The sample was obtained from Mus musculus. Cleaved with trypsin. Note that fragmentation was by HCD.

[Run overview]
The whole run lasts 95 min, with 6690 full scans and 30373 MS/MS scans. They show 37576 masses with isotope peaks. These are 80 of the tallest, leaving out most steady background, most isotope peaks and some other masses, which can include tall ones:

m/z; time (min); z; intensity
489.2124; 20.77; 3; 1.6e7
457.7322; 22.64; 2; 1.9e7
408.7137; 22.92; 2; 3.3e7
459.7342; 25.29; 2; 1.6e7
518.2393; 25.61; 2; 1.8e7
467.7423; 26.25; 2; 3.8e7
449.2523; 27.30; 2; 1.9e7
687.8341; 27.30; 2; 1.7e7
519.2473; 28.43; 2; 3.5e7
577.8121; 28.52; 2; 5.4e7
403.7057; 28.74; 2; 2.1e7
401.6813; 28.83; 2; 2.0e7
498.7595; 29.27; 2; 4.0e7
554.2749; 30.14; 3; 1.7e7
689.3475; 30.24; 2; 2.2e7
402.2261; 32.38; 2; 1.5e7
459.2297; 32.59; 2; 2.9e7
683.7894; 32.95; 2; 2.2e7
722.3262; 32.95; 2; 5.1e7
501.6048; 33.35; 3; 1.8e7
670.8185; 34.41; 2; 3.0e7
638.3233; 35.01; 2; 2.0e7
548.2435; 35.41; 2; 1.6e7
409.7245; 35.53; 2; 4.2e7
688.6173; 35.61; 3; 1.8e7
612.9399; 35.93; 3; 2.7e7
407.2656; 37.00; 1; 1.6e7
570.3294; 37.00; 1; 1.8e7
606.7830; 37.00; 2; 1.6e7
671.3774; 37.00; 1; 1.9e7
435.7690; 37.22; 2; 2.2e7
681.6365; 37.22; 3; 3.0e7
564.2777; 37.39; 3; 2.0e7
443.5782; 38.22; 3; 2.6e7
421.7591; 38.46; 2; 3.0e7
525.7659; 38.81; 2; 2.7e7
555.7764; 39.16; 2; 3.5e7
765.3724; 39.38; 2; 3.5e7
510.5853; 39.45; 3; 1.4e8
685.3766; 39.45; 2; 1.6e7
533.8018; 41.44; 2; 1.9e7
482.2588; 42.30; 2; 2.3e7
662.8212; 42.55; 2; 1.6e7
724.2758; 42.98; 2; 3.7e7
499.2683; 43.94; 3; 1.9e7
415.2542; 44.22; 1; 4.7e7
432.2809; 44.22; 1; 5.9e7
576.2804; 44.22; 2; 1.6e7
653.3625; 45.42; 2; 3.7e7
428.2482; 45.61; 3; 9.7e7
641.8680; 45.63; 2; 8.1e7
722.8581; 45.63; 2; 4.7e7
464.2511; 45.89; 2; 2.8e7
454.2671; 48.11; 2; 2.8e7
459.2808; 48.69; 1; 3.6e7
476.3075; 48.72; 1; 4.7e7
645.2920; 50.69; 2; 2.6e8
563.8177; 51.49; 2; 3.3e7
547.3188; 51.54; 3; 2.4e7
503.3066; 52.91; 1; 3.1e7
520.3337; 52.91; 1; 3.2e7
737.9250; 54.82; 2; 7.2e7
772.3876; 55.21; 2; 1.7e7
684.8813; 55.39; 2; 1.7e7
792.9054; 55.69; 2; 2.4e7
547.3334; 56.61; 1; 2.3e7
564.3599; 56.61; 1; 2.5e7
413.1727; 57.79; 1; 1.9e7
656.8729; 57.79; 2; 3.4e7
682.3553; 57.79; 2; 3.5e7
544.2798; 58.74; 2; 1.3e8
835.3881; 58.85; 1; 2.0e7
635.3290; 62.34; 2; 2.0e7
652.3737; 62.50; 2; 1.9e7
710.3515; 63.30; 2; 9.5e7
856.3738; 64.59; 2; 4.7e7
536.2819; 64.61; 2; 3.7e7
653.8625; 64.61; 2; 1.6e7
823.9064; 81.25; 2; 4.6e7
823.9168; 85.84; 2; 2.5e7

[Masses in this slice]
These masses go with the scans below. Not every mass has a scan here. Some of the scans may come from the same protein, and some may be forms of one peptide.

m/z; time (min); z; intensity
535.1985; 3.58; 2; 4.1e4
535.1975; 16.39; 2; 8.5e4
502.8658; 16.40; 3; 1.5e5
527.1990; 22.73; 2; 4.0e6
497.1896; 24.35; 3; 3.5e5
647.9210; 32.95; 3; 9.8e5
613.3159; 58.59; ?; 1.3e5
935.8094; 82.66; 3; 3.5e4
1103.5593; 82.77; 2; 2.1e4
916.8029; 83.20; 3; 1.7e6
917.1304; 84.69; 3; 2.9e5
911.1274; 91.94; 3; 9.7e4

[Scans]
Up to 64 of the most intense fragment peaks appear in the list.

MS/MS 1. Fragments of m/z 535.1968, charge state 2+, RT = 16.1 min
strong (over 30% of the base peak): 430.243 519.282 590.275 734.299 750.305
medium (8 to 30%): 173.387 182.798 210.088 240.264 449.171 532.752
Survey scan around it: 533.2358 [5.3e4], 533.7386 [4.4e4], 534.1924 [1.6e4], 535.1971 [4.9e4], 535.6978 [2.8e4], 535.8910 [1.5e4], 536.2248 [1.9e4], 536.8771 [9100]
Rank 1: DGM[+15.9949]C[+57.0215]C[+57.0215]PGTR
Confidence: near certain, 99%
Fragment matches: 430.243 (y4), 449.171 (y7²⁺), 590.275 (y5), 750.305 (y6)

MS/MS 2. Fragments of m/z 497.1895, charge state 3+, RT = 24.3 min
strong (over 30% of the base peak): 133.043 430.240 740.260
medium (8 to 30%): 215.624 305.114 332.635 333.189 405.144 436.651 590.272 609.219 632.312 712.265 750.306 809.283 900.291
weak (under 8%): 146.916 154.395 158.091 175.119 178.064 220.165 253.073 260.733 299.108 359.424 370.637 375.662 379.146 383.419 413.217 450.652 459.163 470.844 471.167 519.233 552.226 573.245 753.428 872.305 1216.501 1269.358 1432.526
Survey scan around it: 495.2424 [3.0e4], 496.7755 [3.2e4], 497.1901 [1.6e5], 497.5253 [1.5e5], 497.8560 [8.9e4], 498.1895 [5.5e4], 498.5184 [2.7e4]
Against scan 1, the neutral mass is about 420.17 Da heavier. Recurring here: that scan's y4, y5 and y6.
Rank 1: C[+39.9949]HRDGMC[+57.0215]C[+57.0215]PGTR
Confidence: likely, 70%
Fragment matches: 133.043 (C(cam) immonium), 158.091 (y1-NH3), 175.119 (y1), 215.624 (y4²⁺), 253.073 (a2), 305.114 (b5²⁺), 333.189 (y3), 370.637 (b6²⁺), 413.217 (y4-NH3), 430.240 (y4), 450.652 (b7²⁺), 573.245 (y5-NH3), 590.272 (y5), 609.219 (b5), 712.265 (a6), 740.260 (b6), 750.306 (y6), 900.291 (b7)

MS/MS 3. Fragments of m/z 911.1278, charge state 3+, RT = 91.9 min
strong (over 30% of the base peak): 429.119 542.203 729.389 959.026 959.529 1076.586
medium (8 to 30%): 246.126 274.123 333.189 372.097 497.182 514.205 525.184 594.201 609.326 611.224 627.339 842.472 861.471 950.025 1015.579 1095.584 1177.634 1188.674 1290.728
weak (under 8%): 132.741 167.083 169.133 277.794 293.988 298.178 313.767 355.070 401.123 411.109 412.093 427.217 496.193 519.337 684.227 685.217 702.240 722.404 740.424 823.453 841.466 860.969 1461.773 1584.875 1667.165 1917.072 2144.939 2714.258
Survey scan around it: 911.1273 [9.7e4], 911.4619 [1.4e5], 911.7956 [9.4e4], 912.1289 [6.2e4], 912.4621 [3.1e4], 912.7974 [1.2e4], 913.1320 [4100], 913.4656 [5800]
Rank 1: C[+57.0215]N[-17.0265]NGIC[+57.0215]IPVTESILTPHIPALDGTR
Confidence: long shot, 35%
Close rivals: C[+57.0215]NN[-17.0265]GIC[+57.0215]IPVTESILTPHIPALDGTR - long shot, 35%
The peaks do not settle the modification site.
Fragment matches (first sequence): 246.126 (internal IC[+57.0215]-CO), 274.123 (internal IC[+57.0215]), 298.178 (internal PVT), 333.189 (y3), 355.070 (b3-NH3), 372.097 (b3), 401.123 (a4), 411.109 (b4-H2O), 412.093 (b4-NH3), 427.217 (internal PVTE), 429.119 (b4), 514.205 (a5), 542.203 (b5), 627.339 (internal PVTESI), 684.227 (b6-H2O), 702.240 (b6), 729.389 (y7), 842.472 (y8), 860.969 (y16²⁺), 861.471 (y16²⁺ M+1), 950.025 (y18-H2O²⁺), 959.026 (y18²⁺), 959.529 (y18²⁺ M+1), 1076.586 (y10), 1095.584 (y20²⁺), 1177.634 (y11), 1290.728 (y12)

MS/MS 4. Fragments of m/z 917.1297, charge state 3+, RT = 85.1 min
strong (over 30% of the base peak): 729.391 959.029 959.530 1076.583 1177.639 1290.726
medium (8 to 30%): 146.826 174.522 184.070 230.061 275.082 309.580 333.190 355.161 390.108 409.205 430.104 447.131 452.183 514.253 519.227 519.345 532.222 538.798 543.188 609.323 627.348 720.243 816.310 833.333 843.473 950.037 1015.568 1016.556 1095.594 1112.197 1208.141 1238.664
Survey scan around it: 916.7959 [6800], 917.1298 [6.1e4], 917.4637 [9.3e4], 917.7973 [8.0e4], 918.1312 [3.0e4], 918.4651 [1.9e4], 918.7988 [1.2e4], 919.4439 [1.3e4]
Rank 1: C[+57.0215]NN[+0.9840]GIC[+57.0215]IPVTESILTPHIPALDGTR
Confidence: very likely, 90%
Fragment matches: 275.082 (b2), 333.190 (y3), 390.108 (b3), 430.104 (b4-NH3), 447.131 (b4), 514.253 (internal PVTES), 538.798 (y10²⁺), 543.188 (b5-NH3), 720.243 (b6), 729.391 (y7), 816.310 (b7-NH3), 833.333 (b7), 959.029 (y18²⁺), 959.530 (y18²⁺ M+1), 1015.568 (y19²⁺), 1076.583 (y10), 1095.594 (y20²⁺), 1177.639 (y11), 1290.726 (y12)

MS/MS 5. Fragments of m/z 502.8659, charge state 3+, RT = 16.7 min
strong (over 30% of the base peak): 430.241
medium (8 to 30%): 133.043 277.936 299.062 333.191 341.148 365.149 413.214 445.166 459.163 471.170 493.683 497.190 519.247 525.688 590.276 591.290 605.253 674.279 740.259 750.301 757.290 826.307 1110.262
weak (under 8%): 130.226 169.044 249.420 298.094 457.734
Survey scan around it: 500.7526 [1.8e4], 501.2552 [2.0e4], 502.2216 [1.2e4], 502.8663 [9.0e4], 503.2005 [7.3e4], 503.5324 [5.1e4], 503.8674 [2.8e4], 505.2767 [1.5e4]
Relative to scan 1, this peptide measures about 437.20 Da heavier. Recurring here: that scan's y4, y5 and y6.
Rank 1: C[+57.0215]HRDGMC[+57.0215]C[+57.0215]PGTR
Confidence: very likely, 90%
Fragment matches: 133.043 (a1), 298.094 (b2), 333.191 (y3), 413.214 (y4-NH3), 430.241 (y4), 459.163 (b7²⁺), 497.190 (p-NH3³⁺), 590.276 (y5), 605.253 (y10²⁺), 740.259 (b6-NH3), 750.301 (y6), 757.290 (b6)

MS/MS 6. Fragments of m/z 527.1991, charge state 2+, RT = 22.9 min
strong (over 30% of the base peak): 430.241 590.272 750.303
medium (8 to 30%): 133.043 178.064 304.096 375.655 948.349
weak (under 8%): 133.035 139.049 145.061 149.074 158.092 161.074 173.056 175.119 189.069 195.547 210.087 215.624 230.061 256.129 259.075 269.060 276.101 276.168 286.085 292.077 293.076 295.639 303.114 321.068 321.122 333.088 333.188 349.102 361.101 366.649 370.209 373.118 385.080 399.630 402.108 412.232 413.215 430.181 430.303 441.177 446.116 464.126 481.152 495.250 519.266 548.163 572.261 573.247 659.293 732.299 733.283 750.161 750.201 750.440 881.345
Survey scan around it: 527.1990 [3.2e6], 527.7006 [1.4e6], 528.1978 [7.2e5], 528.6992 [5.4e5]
Relative to scan 1, this peptide measures about 16.00 Da lighter. Shared peaks include that scan's y4, y5 and y6. Moved by the same mass, divided by the ion's charge: scan 1's y7²⁺ to 441.177.
Rank 1: DGMC[+57.0215]C[+57.0215]PGTR
Confidence: near certain, 99%
Fragment matches: 133.043 (C(cam) immonium), 145.061 (a2), 158.092 (y1-NH3), 161.074 (internal GM-CO), 173.056 (b2), 175.119 (y1), 189.069 (internal GM), 215.624 (y4²⁺), 256.129 (internal PGT), 276.101 (a3), 276.168 (y2), 286.085 (b3-H2O), 292.077 (internal MC[+57.0215]), 293.076 (internal C[+57.0215]C[+57.0215]-CO), 295.639 (y5²⁺), 304.096 (b3), 321.068 (internal C[+57.0215]C[+57.0215]), 333.188 (y3), 349.102 (internal GMC[+57.0215]), 366.649 (y6-H2O²⁺), 375.655 (y6²⁺), 412.232 (y4-H2O), 413.215 (y4-NH3), 430.241 (y4), 441.177 (y7²⁺), 446.116 (b4-H2O), 464.126 (b4), 572.261 (y5-H2O), 573.247 (y5-NH3), 590.272 (y5), 732.299 (y6-H2O), 750.303 (y6), 881.345 (y7)

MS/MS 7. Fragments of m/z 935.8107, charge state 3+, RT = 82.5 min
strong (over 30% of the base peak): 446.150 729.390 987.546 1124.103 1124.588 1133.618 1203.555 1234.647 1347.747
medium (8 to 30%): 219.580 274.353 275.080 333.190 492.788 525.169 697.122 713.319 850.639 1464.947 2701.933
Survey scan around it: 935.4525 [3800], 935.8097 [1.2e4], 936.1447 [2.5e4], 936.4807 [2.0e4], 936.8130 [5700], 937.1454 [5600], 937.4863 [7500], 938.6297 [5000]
Rank 1: C[+57.0215]NNGIC[+57.0215]IPVTESILTPH[+57.0215]IPALDGTR
Confidence: toss-up, 40%
Fragment matches: 275.080 (b2), 333.190 (y3), 446.150 (b4), 729.390 (y7), 987.546 (y18²⁺), 1124.103 (y20²⁺), 1133.618 (y10), 1234.647 (y11), 1347.747 (y12)

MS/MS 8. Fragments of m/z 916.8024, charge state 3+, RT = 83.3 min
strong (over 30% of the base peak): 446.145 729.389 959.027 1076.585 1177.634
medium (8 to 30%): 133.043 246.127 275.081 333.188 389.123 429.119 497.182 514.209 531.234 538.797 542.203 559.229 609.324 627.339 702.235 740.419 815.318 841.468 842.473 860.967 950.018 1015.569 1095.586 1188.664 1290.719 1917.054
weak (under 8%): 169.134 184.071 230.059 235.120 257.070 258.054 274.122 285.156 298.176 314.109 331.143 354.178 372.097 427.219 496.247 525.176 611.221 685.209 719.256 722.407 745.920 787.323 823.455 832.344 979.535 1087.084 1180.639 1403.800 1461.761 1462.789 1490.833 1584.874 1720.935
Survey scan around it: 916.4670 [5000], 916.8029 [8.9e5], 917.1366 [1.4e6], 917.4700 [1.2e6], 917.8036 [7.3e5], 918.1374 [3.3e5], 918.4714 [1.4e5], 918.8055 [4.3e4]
Against scan 4, the neutral mass is about 0.98 Da lighter. Recurring here: scan 4's y7, y10, y10²⁺, y11, y12, y18²⁺, y19²⁺ and y20²⁺. Moved by the same mass: that scan's b3 to 389.123, b4 to 446.145, b6 to 719.256, b7 to 832.344.
Rank 1: C[+57.0215]NNGIC[+57.0215]IPVTESILTPHIPALDGTR
Confidence: near certain, 99%
Fragment matches: 133.043 (a1), 235.120 (internal PH), 246.127 (internal IC[+57.0215]-CO), 257.070 (b2-H2O), 258.054 (b2-NH3), 274.122 (internal IC[+57.0215]), 275.081 (b2), 285.156 (internal NGI), 298.176 (internal PVT), 331.143 (internal GIC[+57.0215]), 333.188 (y3), 372.097 (b3-NH3), 389.123 (b3), 427.219 (internal PVTE), 429.119 (b4-NH3), 446.145 (b4), 531.234 (a5), 538.797 (y10²⁺), 542.203 (b5-NH3), 559.229 (b5), 627.339 (internal PVTESI), 702.235 (b6-NH3), 719.256 (b6), 729.389 (y7), 745.920 (y14²⁺), 815.318 (b7-NH3), 832.344 (b7), 842.473 (y8), 860.967 (y16²⁺), 950.018 (y18-H2O²⁺), 959.027 (y18²⁺), 979.535 (y9), 1015.569 (y19²⁺), 1076.585 (y10), 1095.586 (y20²⁺), 1177.634 (y11), 1180.639 (y22²⁺), 1290.719 (y12), 1403.800 (y13), 1490.833 (y14), 1720.935 (y16), 1917.054 (y18)

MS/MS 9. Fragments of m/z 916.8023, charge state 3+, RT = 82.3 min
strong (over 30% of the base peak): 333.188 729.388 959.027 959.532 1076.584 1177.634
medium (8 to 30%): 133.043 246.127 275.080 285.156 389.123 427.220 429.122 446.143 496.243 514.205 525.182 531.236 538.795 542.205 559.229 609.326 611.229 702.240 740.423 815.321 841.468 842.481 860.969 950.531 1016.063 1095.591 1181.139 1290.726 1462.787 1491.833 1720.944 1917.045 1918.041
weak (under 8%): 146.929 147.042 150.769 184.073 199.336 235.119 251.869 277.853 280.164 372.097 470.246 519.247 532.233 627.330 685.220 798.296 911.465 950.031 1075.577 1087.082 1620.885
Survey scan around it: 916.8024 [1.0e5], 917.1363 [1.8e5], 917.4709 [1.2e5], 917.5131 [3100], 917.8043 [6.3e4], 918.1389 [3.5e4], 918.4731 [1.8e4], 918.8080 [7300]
The same precursor as scan 8. The peaks in common include that scan's y10, y10²⁺, y11, y12, y16²⁺, y18, y18²⁺ and y20²⁺.
Rank 1: C[+57.0215]NNGIC[+57.0215]IPVTESILTPHIPALDGTR
Confidence: near certain, 99%
Fragment matches: 133.043 (a1), 235.119 (internal PH), 275.080 (b2), 285.156 (internal NGI), 333.188 (y3), 372.097 (b3-NH3), 389.123 (b3), 427.220 (internal PVTE), 429.122 (b4-NH3), 446.143 (b4), 470.246 (internal C[+57.0215]IPV), 531.236 (a5), 538.795 (y10²⁺), 542.205 (b5-NH3), 559.229 (b5), 702.240 (b6-NH3), 729.388 (y7), 815.321 (b7-NH3), 842.481 (y8), 860.969 (y16²⁺), 950.031 (y18-H2O²⁺), 950.531 (y18-H2O²⁺ M+1), 959.027 (y18²⁺), 959.532 (y18²⁺ M+1), 1076.584 (y10), 1087.082 (y20-NH3²⁺), 1095.591 (y20²⁺), 1177.634 (y11), 1290.726 (y12), 1917.045 (y18), 1918.041 (y18 M+1)

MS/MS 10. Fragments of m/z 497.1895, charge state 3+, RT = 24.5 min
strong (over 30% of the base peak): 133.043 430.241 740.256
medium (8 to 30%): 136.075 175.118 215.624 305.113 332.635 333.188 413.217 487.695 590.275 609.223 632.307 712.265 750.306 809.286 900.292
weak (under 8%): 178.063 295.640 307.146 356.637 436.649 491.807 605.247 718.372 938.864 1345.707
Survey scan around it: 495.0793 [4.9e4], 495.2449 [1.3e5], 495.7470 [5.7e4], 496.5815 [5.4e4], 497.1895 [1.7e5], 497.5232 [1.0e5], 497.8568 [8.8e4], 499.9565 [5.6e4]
Compared with scan 5, this peptide measures about 17.03 Da lighter. The peaks in common include scan 5's y3, y4, y5, y6 and y10²⁺. Moved by the same mass: scan 5's b6 to 740.256.
Rank 1: C[+39.9949]HRDGMC[+57.0215]C[+57.0215]PGTR
Confidence: likely, 70%
Fragment matches: 133.043 (C(cam) immonium), 175.118 (y1), 215.624 (y4²⁺), 295.640 (y5²⁺), 305.113 (b5²⁺), 333.188 (y3), 413.217 (y4-NH3), 430.241 (y4), 590.275 (y5), 605.247 (y10²⁺), 609.223 (b5), 712.265 (a6), 740.256 (b6), 750.306 (y6), 900.292 (b7)

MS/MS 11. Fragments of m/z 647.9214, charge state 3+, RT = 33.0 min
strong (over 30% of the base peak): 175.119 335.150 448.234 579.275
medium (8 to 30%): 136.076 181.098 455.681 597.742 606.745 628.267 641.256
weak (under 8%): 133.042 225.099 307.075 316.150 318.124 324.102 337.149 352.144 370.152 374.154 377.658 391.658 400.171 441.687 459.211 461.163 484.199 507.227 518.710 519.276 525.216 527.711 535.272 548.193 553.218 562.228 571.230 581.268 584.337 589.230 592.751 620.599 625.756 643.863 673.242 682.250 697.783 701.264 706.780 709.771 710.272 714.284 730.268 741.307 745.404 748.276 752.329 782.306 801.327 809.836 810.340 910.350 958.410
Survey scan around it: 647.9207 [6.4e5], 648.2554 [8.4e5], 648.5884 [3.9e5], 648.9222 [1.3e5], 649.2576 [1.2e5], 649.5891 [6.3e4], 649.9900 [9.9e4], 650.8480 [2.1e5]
Rank 1: YC[+57.0215]HSPHQGSSAC[+47.9847]MLC[+57.0215]R
Confidence: very likely, 90%
Fragment matches: 133.042 (C(cam) immonium), 136.076 (Y immonium), 175.119 (y1), 225.099 (internal HS), 318.124 (y2-NH3), 324.102 (b2), 335.150 (y2), 391.658 (b6²⁺), 448.234 (y3), 455.681 (b7²⁺), 459.211 (internal HSPH), 461.163 (b3), 484.199 (b8²⁺), 518.710 (b9-H2O²⁺), 527.711 (b9²⁺), 548.193 (b4), 562.228 (b10-H2O²⁺), 571.230 (b10²⁺), 579.275 (y4), 597.742 (b11-H2O²⁺), 606.745 (b11²⁺), 673.242 (b12-H2O²⁺), 682.250 (b12²⁺), 697.783 (y12²⁺), 730.268 (y5), 741.307 (y13²⁺), 782.306 (b6), 801.327 (y14-NH3²⁺), 809.836 (y14²⁺), 810.340 (y14²⁺ M+1), 910.350 (b7)

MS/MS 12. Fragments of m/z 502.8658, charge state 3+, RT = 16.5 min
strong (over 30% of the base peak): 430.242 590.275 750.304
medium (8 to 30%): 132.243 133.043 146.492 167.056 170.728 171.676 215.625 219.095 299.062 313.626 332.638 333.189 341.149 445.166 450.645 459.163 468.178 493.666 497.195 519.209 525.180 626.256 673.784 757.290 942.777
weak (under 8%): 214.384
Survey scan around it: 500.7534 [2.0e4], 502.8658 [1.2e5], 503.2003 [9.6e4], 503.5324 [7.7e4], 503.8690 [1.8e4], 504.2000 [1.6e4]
Same precursor as scan 5 and at about the same time. Recurring here: scan 5's b6, b7²⁺, y3, y4, y5 and y6.
Rank 1: C[+57.0215]HRDGMC[+57.0215]C[+57.0215]PGTR
Confidence: near certain, 99%
Fragment matches: 133.043 (a1), 215.625 (y4²⁺), 313.626 (b5²⁺), 333.189 (y3), 430.242 (y4), 459.163 (b7²⁺), 497.195 (p-NH3³⁺), 590.275 (y5), 673.784 (y11²⁺), 750.304 (y6), 757.290 (b6)

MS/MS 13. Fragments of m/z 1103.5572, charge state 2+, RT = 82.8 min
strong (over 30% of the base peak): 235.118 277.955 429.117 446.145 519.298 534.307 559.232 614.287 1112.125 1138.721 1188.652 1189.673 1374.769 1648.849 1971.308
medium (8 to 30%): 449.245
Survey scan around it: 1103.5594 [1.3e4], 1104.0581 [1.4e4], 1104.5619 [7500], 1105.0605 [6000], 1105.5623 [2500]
Against scan 9, the neutral mass is about 542.29 Da lighter. The peaks in common include scan 9's b4 and b5. Moved by the same mass: scan 9's y10 to 534.307 (y5 here), y18 to 1374.769 (y13 here).
Rank 1: C[+57.0215]NNGIC[+57.0215]IPVTESILTPHIPA
Confidence: toss-up, 60%
Fragment matches: 429.117 (b4-NH3), 446.145 (b4), 534.307 (y5), 559.232 (b5), 1374.769 (y13)

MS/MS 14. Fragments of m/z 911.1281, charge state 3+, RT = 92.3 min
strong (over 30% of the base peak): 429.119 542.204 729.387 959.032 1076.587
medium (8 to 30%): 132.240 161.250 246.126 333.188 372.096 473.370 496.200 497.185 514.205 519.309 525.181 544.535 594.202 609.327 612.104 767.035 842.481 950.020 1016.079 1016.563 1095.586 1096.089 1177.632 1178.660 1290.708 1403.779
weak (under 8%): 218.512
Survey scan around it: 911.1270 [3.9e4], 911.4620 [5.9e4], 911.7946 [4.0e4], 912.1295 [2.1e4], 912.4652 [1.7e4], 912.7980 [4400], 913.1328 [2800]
Rank 1: C[+57.0215]N[-17.0265]NGIC[+57.0215]IPVTESILTPHIPALDGTR
Confidence: long shot, 20%
Close rivals: C[+57.0215]NN[-17.0265]GIC[+57.0215]IPVTESILTPHIPALDGTR - long shot, 20%
The peaks do not settle the modification site.
Fragment matches (first sequence): 333.188 (y3), 372.096 (b3), 429.119 (b4), 514.205 (a5), 525.181 (b5-NH3), 542.204 (b5), 729.387 (y7), 842.481 (y8), 950.020 (y18-H2O²⁺), 959.032 (y18²⁺), 1076.587 (y10), 1095.586 (y20²⁺), 1096.089 (y20²⁺ M+1), 1177.632 (y11), 1290.708 (y12), 1403.779 (y13)

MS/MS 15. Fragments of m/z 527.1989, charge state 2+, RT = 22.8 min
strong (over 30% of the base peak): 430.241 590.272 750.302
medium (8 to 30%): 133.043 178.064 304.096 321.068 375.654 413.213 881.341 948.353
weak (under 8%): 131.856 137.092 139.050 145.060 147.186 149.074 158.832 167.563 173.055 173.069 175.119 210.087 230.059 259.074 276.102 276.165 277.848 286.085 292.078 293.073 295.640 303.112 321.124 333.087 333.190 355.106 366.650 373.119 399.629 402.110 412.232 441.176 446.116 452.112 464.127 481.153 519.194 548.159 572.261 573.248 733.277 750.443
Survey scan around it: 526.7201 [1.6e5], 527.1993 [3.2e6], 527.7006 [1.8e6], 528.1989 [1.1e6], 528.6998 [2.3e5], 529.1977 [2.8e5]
Same precursor as scan 6 and at about the same time. Shared peaks include that scan's y3, y4, y5, y5²⁺, y6, y6²⁺, y7 and y7²⁺.
Rank 1: DGMC[+57.0215]C[+57.0215]PGTR
Confidence: near certain, 99%
Fragment matches: 133.043 (C(cam) immonium), 145.060 (a2), 173.055 (b2), 175.119 (y1), 276.102 (a3), 276.165 (y2), 286.085 (b3-H2O), 292.078 (internal MC[+57.0215]), 293.073 (internal C[+57.0215]C[+57.0215]-CO), 295.640 (y5²⁺), 304.096 (b3), 321.068 (internal C[+57.0215]C[+57.0215]), 333.190 (y3), 366.650 (y6-H2O²⁺), 375.654 (y6²⁺), 412.232 (y4-H2O), 413.213 (y4-NH3), 430.241 (y4), 441.176 (y7²⁺), 446.116 (b4-H2O), 452.112 (internal MC[+57.0215]C[+57.0215]), 464.127 (b4), 572.261 (y5-H2O), 573.248 (y5-NH3), 590.272 (y5), 733.277 (y6-NH3), 750.302 (y6), 881.341 (y7)

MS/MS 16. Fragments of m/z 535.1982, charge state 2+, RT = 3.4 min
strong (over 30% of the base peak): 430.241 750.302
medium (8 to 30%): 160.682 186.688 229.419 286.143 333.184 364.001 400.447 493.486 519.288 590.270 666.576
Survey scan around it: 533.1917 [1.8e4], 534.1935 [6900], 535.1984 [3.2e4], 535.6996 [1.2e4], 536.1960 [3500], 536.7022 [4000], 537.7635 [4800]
The same precursor as scan 1, but 13 min earlier. Recurring here: scan 1's y4, y5 and y6.
Rank 1: DGM[+15.9949]C[+57.0215]C[+57.0215]PGTR
Confidence: near certain, 99%
Fragment matches: 333.184 (y3), 430.241 (y4), 590.270 (y5), 750.302 (y6)

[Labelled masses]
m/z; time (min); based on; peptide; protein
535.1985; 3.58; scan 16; DGM[+15.9949]C[+57.0215]C[+57.0215]PGTR; Dkk2
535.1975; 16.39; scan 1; DGM[+15.9949]C[+57.0215]C[+57.0215]PGTR; Dkk2
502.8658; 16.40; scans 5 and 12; C[+57.0215]HRDGMC[+57.0215]C[+57.0215]PGTR; Dkk2
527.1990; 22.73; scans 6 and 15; DGMC[+57.0215]C[+57.0215]PGTR; Dkk2
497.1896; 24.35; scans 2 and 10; C[+39.9949]HRDGMC[+57.0215]C[+57.0215]PGTR (uncertain); Dkk2, if the peptide is right
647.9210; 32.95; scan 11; YC[+57.0215]HSPHQGSSAC[+47.9847]MLC[+57.0215]R; Dkk2
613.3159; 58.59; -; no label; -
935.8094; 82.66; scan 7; C[+57.0215]NNGIC[+57.0215]IPVTESILTPH[+57.0215]IPALDGTR (only a guess); Dkk2, if the peptide is right
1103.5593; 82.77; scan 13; C[+57.0215]NNGIC[+57.0215]IPVTESILTPHIPA (uncertain); Dkk2, if the peptide is right
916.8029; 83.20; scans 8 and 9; C[+57.0215]NNGIC[+57.0215]IPVTESILTPHIPALDGTR; Dkk2
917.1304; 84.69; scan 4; C[+57.0215]NN[+0.9840]GIC[+57.0215]IPVTESILTPHIPALDGTR; Dkk2
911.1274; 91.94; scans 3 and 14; C[+57.0215]N[-17.0265]NGIC[+57.0215]IPVTESILTPHIPALDGTR (only a guess); Dkk2, if the peptide is right

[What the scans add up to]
- Scans 1, 4, 5, 6, 8, 9, 11, 12, 15 and 16: 4 peptides of Dickkopf-related protein 2 (Dkk2, Q9QYZ8). These scans cover residues 89-104 and 110-146 of its 259 residues. Scans 2, 3, 7, 10, 13 and 14 may belong here too.